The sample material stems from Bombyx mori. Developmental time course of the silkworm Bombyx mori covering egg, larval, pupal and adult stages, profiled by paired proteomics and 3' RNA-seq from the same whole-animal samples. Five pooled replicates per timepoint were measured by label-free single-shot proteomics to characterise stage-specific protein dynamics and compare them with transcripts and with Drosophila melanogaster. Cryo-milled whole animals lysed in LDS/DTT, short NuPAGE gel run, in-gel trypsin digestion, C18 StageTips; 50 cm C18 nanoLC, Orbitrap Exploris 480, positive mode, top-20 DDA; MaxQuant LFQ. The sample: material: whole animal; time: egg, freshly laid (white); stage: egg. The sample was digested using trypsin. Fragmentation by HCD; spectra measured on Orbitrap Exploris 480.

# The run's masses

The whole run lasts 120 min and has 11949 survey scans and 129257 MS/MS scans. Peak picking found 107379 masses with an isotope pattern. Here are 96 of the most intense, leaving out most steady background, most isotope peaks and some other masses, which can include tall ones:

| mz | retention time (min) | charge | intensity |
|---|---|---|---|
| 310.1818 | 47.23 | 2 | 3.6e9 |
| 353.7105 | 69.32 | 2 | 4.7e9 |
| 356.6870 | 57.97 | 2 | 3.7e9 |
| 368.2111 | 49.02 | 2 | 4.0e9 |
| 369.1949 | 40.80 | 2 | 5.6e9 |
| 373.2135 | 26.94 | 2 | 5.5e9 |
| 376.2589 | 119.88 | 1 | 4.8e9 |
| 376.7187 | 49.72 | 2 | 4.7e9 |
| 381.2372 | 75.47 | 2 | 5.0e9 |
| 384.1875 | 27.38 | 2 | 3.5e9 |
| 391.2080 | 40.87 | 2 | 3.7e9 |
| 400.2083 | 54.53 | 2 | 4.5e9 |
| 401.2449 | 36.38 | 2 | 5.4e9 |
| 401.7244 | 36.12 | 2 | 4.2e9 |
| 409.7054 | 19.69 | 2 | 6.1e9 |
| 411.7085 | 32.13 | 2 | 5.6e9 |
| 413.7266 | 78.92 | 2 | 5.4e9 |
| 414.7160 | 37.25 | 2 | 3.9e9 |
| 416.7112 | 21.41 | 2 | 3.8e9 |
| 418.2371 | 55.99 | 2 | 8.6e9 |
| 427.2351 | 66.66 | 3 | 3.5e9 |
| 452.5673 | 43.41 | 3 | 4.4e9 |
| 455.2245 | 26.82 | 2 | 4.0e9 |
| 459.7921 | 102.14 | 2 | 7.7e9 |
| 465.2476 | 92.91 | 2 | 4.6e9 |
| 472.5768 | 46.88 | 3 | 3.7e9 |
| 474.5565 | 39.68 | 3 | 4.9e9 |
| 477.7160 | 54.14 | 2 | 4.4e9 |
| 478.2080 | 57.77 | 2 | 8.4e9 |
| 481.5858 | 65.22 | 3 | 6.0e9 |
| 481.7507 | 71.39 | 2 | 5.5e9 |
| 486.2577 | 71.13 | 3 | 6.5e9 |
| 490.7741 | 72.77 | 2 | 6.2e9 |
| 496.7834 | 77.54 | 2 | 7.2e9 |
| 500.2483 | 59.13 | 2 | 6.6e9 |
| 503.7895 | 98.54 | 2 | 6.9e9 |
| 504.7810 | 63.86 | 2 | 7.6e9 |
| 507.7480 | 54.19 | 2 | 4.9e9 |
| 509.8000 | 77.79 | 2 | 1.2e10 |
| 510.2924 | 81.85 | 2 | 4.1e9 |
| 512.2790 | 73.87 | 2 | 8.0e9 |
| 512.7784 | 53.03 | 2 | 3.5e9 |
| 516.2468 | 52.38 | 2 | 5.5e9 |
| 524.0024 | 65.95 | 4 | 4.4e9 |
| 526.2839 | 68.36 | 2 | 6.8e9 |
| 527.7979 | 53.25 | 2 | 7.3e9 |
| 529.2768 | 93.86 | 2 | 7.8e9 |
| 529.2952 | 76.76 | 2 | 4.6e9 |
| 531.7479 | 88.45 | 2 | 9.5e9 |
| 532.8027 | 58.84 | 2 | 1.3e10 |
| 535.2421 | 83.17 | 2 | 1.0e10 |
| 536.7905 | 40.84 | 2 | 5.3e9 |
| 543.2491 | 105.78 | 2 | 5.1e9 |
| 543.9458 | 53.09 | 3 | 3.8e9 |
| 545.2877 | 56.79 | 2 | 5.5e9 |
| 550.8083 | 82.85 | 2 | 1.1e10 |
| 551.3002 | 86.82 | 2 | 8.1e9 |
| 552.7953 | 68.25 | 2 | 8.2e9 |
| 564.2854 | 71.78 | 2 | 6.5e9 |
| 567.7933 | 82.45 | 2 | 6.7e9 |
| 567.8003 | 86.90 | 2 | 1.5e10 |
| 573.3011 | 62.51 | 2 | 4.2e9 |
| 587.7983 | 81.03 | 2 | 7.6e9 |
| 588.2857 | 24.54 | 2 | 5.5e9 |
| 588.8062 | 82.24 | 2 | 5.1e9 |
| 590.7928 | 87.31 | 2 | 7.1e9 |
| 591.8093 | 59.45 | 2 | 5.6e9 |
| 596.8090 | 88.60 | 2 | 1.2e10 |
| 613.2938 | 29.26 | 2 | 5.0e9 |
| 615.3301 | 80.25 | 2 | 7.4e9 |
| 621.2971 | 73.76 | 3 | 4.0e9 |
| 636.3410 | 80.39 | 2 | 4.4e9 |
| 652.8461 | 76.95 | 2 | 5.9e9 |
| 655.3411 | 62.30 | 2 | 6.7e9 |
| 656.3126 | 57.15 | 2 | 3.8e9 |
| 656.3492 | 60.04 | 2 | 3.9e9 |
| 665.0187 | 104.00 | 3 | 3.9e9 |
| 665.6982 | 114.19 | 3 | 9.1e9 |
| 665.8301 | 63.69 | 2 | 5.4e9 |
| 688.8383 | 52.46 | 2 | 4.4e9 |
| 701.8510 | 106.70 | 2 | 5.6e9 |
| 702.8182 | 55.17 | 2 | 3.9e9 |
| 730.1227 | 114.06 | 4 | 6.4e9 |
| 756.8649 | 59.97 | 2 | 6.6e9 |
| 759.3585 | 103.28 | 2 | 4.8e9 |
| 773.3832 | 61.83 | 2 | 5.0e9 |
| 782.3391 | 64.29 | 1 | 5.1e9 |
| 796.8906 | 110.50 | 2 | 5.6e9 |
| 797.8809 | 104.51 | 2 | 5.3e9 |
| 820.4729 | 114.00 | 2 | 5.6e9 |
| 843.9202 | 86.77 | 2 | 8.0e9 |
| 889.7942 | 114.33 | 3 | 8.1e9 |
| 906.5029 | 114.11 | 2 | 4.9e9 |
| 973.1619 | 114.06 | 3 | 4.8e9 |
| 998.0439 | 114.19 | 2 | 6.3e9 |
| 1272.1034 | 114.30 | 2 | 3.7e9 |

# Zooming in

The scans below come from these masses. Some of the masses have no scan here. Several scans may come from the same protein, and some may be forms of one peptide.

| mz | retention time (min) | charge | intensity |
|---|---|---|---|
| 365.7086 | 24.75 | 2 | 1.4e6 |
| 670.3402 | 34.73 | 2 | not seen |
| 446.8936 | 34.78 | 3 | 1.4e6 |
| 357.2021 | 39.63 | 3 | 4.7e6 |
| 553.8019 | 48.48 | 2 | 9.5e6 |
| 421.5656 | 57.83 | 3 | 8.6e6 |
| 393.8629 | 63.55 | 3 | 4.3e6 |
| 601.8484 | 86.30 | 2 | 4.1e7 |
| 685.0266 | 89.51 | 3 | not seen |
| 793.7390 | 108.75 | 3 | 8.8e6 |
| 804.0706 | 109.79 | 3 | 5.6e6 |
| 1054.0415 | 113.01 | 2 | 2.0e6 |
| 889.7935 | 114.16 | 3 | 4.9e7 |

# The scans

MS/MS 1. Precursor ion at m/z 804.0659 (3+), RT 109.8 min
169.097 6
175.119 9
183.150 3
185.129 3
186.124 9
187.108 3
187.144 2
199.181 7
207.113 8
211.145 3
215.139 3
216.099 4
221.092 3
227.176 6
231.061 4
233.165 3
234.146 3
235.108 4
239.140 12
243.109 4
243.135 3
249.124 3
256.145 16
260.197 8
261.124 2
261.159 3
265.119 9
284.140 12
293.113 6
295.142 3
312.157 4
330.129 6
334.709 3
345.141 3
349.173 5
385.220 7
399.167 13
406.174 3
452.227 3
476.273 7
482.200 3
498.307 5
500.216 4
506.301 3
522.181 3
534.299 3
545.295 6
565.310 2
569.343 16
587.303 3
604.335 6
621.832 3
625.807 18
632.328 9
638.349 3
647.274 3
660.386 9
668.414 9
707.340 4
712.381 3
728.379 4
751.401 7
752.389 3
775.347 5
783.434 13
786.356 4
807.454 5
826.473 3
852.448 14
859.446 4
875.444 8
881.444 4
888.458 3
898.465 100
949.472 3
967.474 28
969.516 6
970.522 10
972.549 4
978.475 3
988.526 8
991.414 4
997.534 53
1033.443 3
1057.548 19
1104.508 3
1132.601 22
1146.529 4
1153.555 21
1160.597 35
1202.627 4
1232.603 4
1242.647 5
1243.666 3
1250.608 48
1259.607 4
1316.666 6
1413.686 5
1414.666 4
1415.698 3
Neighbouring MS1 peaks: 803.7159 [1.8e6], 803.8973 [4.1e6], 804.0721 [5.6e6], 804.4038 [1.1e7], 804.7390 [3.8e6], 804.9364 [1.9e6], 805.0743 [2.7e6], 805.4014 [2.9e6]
Labelled peaks: 260.197 y(2), 476.273 y(4), 604.335 y(5), 751.401 y(6), 852.448 y(7), 967.474 y(8), 1153.555 y(9), 1250.608 y(10), 625.807 y(10)++, 707.340 y(11)++, 385.220 b(3), 498.307 b(4), 569.343 b(5), 668.414 b(6), 334.709 b(6)++, 783.434 b(7), 898.465 b(8), 997.534 b(9), 1160.597 b(10), 587.303 y(5)-NH3, 949.472 y(8)-H2O, 1232.603 y(10)-H2O, 881.444 b(8)-NH3, 1132.601 a(10), 185.129 int(IA), 215.139 int(EL-CO), 216.099 int(QS), 231.061 int(DD), 243.135 int(EL), 249.124 int(TF), 256.145 int(PW-CO), 261.124 int(YP), 284.140 int(PW), 330.129 int(VDD), 345.141 int(QSE), 399.167 int(PWD), 500.216 int(PWDT), 775.347 int(PWDTFQ)
Putative peptide: RLDIAVDDVYPWDTFQSELK (99%)
Source protein: CHK kinase-like domain-containing protein (A0A8R2M3F3)

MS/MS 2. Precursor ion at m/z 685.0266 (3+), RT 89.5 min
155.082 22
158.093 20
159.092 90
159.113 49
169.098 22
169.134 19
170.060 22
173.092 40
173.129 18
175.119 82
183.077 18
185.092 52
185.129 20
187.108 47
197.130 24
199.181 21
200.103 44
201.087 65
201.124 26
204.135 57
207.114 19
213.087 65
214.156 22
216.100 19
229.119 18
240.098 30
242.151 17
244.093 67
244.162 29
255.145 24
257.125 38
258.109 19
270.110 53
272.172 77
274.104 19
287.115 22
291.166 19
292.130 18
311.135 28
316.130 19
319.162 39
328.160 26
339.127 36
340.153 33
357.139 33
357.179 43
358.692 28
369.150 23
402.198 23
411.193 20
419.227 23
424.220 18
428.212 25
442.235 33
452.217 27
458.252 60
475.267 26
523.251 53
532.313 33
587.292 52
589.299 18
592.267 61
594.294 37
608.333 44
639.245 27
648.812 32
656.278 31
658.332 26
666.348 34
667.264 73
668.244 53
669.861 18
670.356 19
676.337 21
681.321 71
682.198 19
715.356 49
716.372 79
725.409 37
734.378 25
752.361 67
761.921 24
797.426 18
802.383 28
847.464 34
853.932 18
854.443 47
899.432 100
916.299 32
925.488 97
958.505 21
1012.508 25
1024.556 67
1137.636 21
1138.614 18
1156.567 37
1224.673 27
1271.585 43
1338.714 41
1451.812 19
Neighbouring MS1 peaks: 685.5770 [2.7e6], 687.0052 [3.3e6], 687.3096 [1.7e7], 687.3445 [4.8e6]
Labelled peaks: 175.119 y(1), 475.267 y(4), 725.409 y(6), 854.443 y(7), 925.488 y(8), 1024.556 y(9), 1137.636 y(10), 1224.673 y(11), 1338.714 y(12), 669.861 y(12)++, 1451.812 y(13), 761.921 y(14)++, 187.108 b(2), 715.356 b(8), 158.093 y(1)-NH3, 169.098 b(2)-H2O, 159.113 a(2), 240.098 int(GEA-H2O), 258.109 int(GEA), 274.104 int(SGE)
Putative peptide: VSSGEAALNSLVAEHLTAQR (99%)
Source protein: COP9 signalosome complex subunit 6 (693095, Q2F614)

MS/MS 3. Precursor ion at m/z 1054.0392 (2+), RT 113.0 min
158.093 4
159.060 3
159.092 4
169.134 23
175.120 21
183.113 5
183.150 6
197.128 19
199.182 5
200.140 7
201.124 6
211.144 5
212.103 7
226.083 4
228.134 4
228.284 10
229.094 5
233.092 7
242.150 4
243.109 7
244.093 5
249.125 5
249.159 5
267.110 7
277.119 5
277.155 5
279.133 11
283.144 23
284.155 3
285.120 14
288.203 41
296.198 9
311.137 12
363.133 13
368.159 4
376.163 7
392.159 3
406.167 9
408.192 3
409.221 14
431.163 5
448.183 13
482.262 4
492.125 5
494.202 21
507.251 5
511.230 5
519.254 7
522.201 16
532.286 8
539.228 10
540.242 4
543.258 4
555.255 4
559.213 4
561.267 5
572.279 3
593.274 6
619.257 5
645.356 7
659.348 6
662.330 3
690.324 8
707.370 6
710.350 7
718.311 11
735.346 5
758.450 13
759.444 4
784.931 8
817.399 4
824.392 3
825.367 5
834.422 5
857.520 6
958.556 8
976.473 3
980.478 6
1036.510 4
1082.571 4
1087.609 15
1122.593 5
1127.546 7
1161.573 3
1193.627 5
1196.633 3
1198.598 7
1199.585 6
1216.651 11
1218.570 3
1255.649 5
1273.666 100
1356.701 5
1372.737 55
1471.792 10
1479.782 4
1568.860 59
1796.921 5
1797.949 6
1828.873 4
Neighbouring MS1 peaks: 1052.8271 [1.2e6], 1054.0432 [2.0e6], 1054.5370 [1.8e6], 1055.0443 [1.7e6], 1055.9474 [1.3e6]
Labelled peaks: 175.120 y(1), 288.203 y(2), 645.356 y(5), 758.450 y(6), 857.520 y(7), 958.556 y(8), 1087.609 y(9), 1216.651 y(10), 1273.666 y(11), 1372.737 y(12), 1471.792 y(13), 1568.860 y(14), 784.931 y(14)++, 1796.921 y(17), 311.137 b(2), 368.159 b(3), 539.228 b(5), 735.346 b(7), 834.422 b(8), 158.093 y(1)-NH3, 1255.649 y(11)-H2O, 522.201 b(5)-NH3, 619.257 b(6)-NH3, 718.311 b(7)-NH3, 817.399 b(8)-NH3, 283.144 a(2), 511.230 a(5), 169.134 int(PV-CO), 183.113 int(TV-H2O), 197.128 int(PV), 201.124 int(TV), 212.103 int(NP), 229.094 int(GGN), 296.198 int(PVV), 376.163 int(FGGN), 482.262 int(PVVGE)
Putative peptide: YFGGNPVVGEETVLLEDLR (99%)
Source protein: CHK kinase-like domain-containing protein (A0A8R2M3F3)

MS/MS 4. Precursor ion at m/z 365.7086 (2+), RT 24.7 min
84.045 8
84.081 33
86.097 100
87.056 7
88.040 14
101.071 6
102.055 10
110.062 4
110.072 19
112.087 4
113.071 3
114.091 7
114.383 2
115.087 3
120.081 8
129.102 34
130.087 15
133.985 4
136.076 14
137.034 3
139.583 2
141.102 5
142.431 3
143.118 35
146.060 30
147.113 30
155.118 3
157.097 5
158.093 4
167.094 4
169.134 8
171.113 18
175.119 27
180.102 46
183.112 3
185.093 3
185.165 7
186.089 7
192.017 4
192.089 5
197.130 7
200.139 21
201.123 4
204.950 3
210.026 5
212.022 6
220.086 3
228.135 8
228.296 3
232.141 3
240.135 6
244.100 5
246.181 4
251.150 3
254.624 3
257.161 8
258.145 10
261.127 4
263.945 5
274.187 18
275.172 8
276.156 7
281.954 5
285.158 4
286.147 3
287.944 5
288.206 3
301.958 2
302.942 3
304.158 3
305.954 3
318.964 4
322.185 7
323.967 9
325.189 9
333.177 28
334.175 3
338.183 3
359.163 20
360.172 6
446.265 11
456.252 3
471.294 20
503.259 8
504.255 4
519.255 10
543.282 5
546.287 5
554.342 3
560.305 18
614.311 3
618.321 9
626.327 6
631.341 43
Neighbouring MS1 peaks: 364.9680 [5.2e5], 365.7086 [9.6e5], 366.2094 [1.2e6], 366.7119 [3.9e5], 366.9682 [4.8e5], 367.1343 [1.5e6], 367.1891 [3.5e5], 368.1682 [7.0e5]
Labelled peaks: 147.113 y(1), 276.156 y(2), 333.177 y(3), 446.265 y(4), 560.305 y(5), 631.341 y(6), 171.113 b(2), 285.158 b(3), 129.102 y(1)-H2O, 130.087 y(1)-NH3, 258.145 y(2)-H2O, 543.282 y(5)-NH3, 614.311 y(6)-NH3, 143.118 a(2), 257.161 a(3), 84.045 imm. E-H2O, 84.081 imm. K-NH3, 86.097 imm. L/I, 87.056 imm. N, 102.055 imm. E
Putative peptide: VANIGEK (99%)
Source protein: CHK kinase-like domain-containing protein (A0A8R2M3F3)

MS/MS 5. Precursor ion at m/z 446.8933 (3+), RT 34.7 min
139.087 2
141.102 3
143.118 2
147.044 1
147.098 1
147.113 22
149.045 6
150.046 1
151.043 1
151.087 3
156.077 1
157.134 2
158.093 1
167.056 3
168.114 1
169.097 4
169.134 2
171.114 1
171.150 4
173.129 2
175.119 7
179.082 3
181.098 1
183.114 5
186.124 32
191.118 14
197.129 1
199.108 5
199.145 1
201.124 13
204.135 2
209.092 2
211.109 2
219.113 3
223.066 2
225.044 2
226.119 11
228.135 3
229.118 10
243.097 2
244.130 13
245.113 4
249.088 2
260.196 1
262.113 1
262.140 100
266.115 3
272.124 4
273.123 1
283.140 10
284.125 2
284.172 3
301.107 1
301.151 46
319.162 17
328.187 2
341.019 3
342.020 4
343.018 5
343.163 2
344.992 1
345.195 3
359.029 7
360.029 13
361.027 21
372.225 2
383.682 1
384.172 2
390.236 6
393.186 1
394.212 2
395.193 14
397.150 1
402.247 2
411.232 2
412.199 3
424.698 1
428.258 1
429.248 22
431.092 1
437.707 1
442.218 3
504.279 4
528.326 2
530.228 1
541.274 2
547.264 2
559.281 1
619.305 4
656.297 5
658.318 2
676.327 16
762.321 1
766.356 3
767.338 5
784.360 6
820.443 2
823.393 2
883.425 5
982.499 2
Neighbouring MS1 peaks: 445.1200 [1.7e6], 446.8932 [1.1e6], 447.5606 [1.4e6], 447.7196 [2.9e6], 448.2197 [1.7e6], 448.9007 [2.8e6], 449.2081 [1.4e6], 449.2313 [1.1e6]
Labelled peaks: 147.113 y(1), 284.172 y(2), 541.274 y(4), 656.297 y(5), 784.360 y(6), 883.425 y(7), 442.218 y(7)++, 982.499 y(8), 228.135 b(3), 766.356 y(6)-H2O, 767.338 y(6)-NH3, 383.682 y(6)-H2O++, 384.172 y(6)-NH3++, 547.264 y(9)-H2O++, 328.187 int(VEV), 343.163 int(VQD)
Putative peptide: GAVEVVQDEQHK (99%)
Source protein: CHK kinase-like domain-containing protein (A0A8R2M3F3)

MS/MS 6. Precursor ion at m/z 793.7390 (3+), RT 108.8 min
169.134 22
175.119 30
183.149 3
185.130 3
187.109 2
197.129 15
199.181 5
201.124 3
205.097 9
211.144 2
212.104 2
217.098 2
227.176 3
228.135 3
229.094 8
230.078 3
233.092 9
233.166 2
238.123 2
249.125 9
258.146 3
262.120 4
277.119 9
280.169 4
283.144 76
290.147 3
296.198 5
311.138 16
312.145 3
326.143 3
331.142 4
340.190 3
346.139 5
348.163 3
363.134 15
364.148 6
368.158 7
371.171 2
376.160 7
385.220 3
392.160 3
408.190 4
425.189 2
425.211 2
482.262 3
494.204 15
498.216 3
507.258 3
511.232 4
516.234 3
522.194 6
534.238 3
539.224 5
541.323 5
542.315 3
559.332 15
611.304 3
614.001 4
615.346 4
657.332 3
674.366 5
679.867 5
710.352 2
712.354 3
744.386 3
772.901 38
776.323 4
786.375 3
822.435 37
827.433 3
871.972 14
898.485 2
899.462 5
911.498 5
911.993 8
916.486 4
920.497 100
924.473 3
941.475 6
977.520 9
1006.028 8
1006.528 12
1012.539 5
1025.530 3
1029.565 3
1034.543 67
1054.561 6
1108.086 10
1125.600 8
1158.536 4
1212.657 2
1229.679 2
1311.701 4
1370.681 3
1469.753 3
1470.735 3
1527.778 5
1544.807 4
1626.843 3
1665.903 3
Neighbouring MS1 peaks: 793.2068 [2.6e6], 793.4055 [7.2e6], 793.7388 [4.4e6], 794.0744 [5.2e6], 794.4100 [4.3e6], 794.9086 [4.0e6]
Labelled peaks: 175.119 y(1), 290.147 y(2), 559.332 y(4), 280.169 y(4)++, 674.366 y(5), 916.486 y(7), 1029.565 y(8), 1229.679 y(10), 615.346 y(10)++, 679.867 y(11)++, 744.386 y(12)++, 1544.807 y(13), 772.901 y(13)++, 822.435 y(14)++, 871.972 y(15)++, 920.497 y(16)++, 977.520 y(17)++, 1006.028 y(18)++, 1034.543 y(19)++, 1108.086 y(20)++, 311.138 b(2), 368.158 b(3), 425.189 b(4), 539.224 b(5), 541.323 y(4)-H2O, 542.315 y(4)-NH3, 657.332 y(5)-NH3, 786.375 y(6)-NH3, 898.485 y(7)-H2O, 899.462 y(7)-NH3, 1012.539 y(8)-NH3, 1212.657 y(10)-NH3, 1469.753 y(12)-H2O, 1470.735 y(12)-NH3, 1527.778 y(13)-NH3, 1626.843 y(14)-NH3, 911.498 y(16)-H2O++, 911.993 y(16)-NH3++, 1025.530 y(19)-H2O++, 522.194 b(5)-NH3, 283.144 a(2), 511.232 a(5), 169.134 int(PV-CO), 197.129 int(PV), 199.181 int(LL-CO), 201.124 int(TV), 205.097 int(FG), 212.104 int(NP), 227.176 int(LL), 229.094 int(GGN), 262.120 int(FGG), 296.198 int(PVV), 376.160 int(FGGN), 385.220 int(DLR), 482.262 int(PVVGE), 611.304 int(PVVGEE), 1006.528 y(18)++ 13C
Putative peptide: YFGGNPVVGEETVLLEDLRDR as its M+1 isotope (99%)
Source protein: CHK kinase-like domain-containing protein (A0A8R2M3F3)

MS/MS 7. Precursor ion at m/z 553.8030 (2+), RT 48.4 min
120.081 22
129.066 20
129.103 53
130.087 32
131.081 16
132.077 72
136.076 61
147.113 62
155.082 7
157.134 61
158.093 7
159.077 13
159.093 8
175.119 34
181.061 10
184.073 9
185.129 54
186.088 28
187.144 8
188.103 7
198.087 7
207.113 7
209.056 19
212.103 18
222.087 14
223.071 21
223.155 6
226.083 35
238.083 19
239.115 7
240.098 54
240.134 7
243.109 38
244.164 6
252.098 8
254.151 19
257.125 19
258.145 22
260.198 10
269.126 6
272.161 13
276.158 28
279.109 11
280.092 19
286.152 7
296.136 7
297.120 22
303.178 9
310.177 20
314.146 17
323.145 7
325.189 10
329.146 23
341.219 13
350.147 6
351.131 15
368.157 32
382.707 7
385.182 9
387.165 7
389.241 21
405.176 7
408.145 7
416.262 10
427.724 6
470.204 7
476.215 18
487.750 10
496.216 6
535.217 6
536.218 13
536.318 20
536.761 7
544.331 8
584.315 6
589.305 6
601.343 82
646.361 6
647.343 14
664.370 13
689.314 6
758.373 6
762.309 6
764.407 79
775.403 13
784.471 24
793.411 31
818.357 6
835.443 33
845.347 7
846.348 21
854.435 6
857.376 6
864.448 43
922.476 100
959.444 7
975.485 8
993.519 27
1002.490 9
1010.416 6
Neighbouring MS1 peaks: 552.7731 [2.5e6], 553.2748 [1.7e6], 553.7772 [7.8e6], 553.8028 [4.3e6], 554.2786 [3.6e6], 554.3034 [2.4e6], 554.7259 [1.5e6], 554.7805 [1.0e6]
Labelled peaks: 175.119 y(1), 303.178 y(2), 416.262 y(3), 601.343 y(5), 764.407 y(6), 382.707 y(6)++, 835.443 y(7), 922.476 y(8), 993.519 y(9), 185.129 b(2), 272.161 b(3), 158.093 y(1)-NH3, 286.152 y(2)-NH3, 584.315 y(5)-NH3, 254.151 b(3)-H2O, 325.189 b(4)-H2O, 157.134 a(2), 244.164 a(3), 136.076 imm. Y
Putative peptide: LASAYGQLQR (99%)
Source protein: CHK kinase-like domain-containing protein (A0A8R2M3F3)
Probable co-eluting peptide: NQAEQFIEK, charge 2, m/z 553.78; its peaks: 147.113 y(1), 243.109 b(2), 276.158 y(2), 314.146 b(3), 389.241 y(3), 664.370 y(5), 793.411 y(6), 864.448 y(7)

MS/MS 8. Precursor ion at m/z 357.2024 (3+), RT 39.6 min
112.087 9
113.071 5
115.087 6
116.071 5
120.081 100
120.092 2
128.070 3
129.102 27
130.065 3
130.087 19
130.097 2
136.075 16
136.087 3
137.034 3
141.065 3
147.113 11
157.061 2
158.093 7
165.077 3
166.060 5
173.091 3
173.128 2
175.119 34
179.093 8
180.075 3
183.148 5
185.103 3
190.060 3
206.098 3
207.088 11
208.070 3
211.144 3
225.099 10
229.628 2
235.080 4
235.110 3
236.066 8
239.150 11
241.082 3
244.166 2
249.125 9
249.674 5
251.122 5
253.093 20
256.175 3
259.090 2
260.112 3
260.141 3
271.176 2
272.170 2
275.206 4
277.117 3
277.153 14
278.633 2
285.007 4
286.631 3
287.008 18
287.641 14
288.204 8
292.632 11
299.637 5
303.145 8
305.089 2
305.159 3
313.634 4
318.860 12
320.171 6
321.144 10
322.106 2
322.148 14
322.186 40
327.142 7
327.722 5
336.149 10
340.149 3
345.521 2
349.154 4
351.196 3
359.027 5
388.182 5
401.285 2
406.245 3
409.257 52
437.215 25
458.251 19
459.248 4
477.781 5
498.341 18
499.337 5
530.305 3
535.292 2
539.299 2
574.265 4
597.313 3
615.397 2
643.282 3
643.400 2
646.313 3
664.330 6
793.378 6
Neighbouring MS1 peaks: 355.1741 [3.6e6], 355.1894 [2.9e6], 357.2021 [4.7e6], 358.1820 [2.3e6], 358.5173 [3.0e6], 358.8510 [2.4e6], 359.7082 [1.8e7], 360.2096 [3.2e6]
Labelled peaks: 175.119 y(1), 288.204 y(2), 401.285 y(3), 498.341 y(4), 249.674 y(4)++, 327.722 y(5)++, 409.257 y(6)++, 477.781 y(7)++, 318.860 y(7)+++, 253.093 b(2), 286.631 b(4)++, 158.093 y(1)-NH3, 271.176 y(2)-NH3, 235.080 b(2)-H2O, 225.099 a(2), 351.196 p-H2O+++, 112.087 imm. R-NH3, 136.075 imm. Y
Putative peptide: DHYRPLLR (99%)
Source protein: CHK kinase-like domain-containing protein (A0A8R2M3F3)

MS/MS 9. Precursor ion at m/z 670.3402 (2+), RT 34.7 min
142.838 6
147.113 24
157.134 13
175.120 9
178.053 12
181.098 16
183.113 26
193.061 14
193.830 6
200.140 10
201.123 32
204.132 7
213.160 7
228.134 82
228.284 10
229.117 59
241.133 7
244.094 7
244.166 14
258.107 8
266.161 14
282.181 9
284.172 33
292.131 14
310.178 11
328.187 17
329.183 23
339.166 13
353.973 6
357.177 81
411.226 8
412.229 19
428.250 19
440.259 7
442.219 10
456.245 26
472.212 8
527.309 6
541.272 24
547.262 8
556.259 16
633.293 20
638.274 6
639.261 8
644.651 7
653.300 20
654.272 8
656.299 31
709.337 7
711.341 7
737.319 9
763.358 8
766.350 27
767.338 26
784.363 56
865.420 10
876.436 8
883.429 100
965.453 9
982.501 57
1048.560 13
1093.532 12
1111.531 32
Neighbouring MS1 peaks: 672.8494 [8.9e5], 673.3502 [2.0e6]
Labelled peaks: 147.113 y(1), 284.172 y(2), 412.229 y(3), 541.272 y(4), 656.299 y(5), 784.363 y(6), 883.429 y(7), 442.219 y(7)++, 982.501 y(8), 1111.531 y(9), 228.134 b(3), 357.177 b(4), 456.245 b(5), 266.161 y(2)-H2O, 766.350 y(6)-H2O, 767.338 y(6)-NH3, 865.420 y(7)-H2O, 1093.532 y(9)-H2O, 547.262 y(9)-H2O++, 339.166 b(4)-H2O, 200.140 a(3), 329.183 a(4), 428.250 a(5), 201.123 int(VE-CO), 229.117 int(VE), 244.094 int(QD), 258.107 int(EQ), 310.178 int(VEV-H2O), 328.187 int(VEV)
Putative peptide: GAVEVVQDEQHK as its M+1 isotope (99%)
Source protein: CHK kinase-like domain-containing protein (A0A8R2M3F3)

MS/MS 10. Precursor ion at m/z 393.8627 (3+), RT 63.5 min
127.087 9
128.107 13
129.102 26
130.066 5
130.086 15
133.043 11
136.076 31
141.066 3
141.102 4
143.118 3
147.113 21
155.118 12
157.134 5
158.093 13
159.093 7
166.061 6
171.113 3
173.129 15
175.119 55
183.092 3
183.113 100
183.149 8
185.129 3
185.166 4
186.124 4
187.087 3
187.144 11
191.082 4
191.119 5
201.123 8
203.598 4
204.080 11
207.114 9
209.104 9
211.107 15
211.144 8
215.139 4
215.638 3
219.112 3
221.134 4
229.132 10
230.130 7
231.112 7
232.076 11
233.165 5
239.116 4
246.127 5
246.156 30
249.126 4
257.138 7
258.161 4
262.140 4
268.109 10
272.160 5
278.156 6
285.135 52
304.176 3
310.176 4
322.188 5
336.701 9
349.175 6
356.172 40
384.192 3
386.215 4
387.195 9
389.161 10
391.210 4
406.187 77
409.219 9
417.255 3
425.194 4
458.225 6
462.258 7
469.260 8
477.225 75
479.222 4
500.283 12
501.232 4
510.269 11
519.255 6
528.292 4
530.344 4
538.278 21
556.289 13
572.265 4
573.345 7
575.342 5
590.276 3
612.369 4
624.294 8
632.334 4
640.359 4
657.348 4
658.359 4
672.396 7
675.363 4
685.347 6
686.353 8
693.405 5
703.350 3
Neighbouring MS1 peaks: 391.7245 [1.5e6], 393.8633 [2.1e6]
Labelled peaks: 175.119 y(1), 246.156 y(2), 406.187 y(3), 203.598 y(3)++, 477.225 y(4), 239.116 y(4)++, 624.294 y(5), 285.135 b(2), 356.172 b(3), 469.260 b(4), 556.289 b(5), 158.093 y(1)-NH3, 229.132 y(2)-NH3, 389.161 y(3)-NH3, 538.278 b(5)-H2O, 685.347 b(6)-H2O, 257.138 a(2), 528.292 a(5), 272.160 int(ALS), 322.188 int(HAL), 409.219 int(HALS), 133.043 imm. C(cam)
Putative peptide: FHALSFAC(+57.02)AR (99%)
Source protein: CHK kinase-like domain-containing protein (A0A8R2M3F3)

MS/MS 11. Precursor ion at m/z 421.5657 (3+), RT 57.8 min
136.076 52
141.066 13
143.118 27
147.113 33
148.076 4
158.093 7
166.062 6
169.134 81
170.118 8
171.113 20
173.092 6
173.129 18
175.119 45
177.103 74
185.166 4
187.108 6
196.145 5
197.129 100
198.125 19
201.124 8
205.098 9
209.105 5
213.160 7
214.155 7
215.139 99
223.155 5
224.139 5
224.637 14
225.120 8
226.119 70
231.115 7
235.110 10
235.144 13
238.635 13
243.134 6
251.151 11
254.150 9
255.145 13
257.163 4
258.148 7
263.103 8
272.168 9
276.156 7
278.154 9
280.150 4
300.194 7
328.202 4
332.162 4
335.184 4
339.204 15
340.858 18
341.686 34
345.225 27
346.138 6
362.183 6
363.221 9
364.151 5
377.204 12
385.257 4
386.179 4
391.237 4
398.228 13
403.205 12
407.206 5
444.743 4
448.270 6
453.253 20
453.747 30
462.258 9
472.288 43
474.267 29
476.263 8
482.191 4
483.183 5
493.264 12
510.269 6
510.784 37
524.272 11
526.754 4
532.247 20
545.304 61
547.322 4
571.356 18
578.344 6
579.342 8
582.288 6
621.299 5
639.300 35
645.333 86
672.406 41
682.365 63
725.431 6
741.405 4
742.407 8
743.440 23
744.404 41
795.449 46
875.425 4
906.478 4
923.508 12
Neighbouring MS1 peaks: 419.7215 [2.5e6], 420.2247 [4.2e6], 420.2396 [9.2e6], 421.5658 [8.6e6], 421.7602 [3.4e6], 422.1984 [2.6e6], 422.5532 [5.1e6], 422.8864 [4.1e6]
Labelled peaks: 175.119 y(1), 345.225 y(3), 474.267 y(4), 545.304 y(5), 682.365 y(6), 341.686 y(6)++, 795.449 y(7), 398.228 y(7)++, 923.508 y(8), 462.258 y(8)++, 510.784 y(9)++, 340.858 y(9)+++, 243.134 b(2), 158.093 y(1)-NH3, 257.163 y(2)-NH3, 328.202 y(3)-NH3, 906.478 y(8)-NH3, 453.253 y(8)-H2O++, 453.747 y(8)-NH3++, 215.139 a(2), 339.204 int(LPQ), 476.263 int(PQLH)
Putative peptide: ELPQLHAEAVR (99%)
Source protein: CHK kinase-like domain-containing protein (A0A8R2M3F3)
Probable co-eluting peptide: VATVSLPR, charge 2, m/z 421.76; its peaks: 171.113 b(2), 385.257 y(3), 472.288 y(4), 571.356 y(5), 672.406 y(6), 743.440 y(7)

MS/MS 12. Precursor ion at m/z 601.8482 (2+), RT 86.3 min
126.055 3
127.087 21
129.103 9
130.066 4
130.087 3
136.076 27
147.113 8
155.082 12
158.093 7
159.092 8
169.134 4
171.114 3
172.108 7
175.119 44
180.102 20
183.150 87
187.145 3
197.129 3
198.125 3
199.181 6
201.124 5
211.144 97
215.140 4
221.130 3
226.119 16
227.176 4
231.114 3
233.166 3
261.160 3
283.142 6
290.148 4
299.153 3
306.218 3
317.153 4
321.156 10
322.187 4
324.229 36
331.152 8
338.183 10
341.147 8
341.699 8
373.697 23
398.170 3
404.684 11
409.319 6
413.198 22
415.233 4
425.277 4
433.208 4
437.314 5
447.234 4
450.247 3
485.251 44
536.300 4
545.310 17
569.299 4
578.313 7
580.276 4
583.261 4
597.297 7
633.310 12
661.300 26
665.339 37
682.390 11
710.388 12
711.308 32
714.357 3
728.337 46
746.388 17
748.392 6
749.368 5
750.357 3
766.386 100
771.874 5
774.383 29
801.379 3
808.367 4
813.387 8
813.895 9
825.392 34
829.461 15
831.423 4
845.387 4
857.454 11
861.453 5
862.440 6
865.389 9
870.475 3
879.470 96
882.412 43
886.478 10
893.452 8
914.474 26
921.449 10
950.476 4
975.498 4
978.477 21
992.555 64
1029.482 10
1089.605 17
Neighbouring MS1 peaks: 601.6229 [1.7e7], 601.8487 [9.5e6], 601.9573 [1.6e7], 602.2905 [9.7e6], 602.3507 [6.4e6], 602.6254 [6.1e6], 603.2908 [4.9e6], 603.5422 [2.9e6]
Labelled peaks: 175.119 y(1), 322.187 y(2), 450.247 y(3), 665.339 y(5), 766.386 y(6), 879.470 y(7), 992.555 y(8), 1089.605 y(9), 545.310 y(9)++, 211.144 b(2), 324.229 b(3), 437.314 b(4), 158.093 y(1)-NH3, 861.453 y(7)-H2O, 862.440 y(7)-NH3, 536.300 y(9)-H2O++, 306.218 b(3)-H2O, 183.150 a(2), 409.319 a(4), 187.145 int(LT-CO), 197.129 int(LT-H2O), 199.181 int(LL-CO), 215.140 int(LT), 227.176 int(LL), 425.277 int(PLLT)
Putative peptide: LPLLTSQQFR (99%)
Source protein: COP9 signalosome complex subunit 6 (693095, Q2F614)
Probable co-eluting peptide: LM(+15.99)DRELFGPQDFYR, charge 3, m/z 601.62; its peaks: 338.183 y(2), 485.251 y(3), 661.300 b(5), 728.337 y(5), 774.383 b(6), 825.392 y(6), 882.412 y(7), 921.449 b(7), 978.477 b(8), 1029.482 y(8)

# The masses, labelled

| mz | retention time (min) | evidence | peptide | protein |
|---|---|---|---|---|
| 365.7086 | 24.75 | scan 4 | VANIGEK | CHK kinase-like domain-containing protein (A0A8R2M3F3) |
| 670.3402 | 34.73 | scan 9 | GAVEVVQDEQHK as its M+1 isotope | CHK kinase-like domain-containing protein (A0A8R2M3F3) |
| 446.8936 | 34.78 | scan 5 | GAVEVVQDEQHK | CHK kinase-like domain-containing protein (A0A8R2M3F3) |
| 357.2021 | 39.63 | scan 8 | DHYRPLLR | CHK kinase-like domain-containing protein (A0A8R2M3F3) |
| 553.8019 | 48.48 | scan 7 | LASAYGQLQR | CHK kinase-like domain-containing protein (A0A8R2M3F3) |
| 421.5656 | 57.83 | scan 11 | ELPQLHAEAVR | CHK kinase-like domain-containing protein (A0A8R2M3F3) |
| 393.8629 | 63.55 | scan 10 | FHALSFAC(+57.02)AR | CHK kinase-like domain-containing protein (A0A8R2M3F3) |
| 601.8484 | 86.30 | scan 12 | LPLLTSQQFR | COP9 signalosome complex subunit 6 (Q2F614) |
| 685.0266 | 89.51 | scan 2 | VSSGEAALNSLVAEHLTAQR | COP9 signalosome complex subunit 6 (Q2F614) |
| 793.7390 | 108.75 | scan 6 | YFGGNPVVGEETVLLEDLRDR as its M+1 isotope | CHK kinase-like domain-containing protein (A0A8R2M3F3) |
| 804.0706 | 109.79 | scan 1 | RLDIAVDDVYPWDTFQSELK | CHK kinase-like domain-containing protein (A0A8R2M3F3) |
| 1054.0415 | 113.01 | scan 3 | YFGGNPVVGEETVLLEDLR | CHK kinase-like domain-containing protein (A0A8R2M3F3) |
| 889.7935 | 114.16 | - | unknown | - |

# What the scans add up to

- Scans 1, 3, 4, 5, 6, 7, 8, 9, 10 and 11: 9 peptides of CHK kinase-like domain-containing protein (A0A8R2M3F3). These scans cover residues 51-57, 78-87, 102-122, 148-168, 192-203, 307-314 and 326-345 of its 404 residues.
- Scans 2 and 12: 2 peptides of COP9 signalosome complex subunit 6 (693095, Q2F614). These scans cover residues 221-240 and 282-291 of its 342 residues.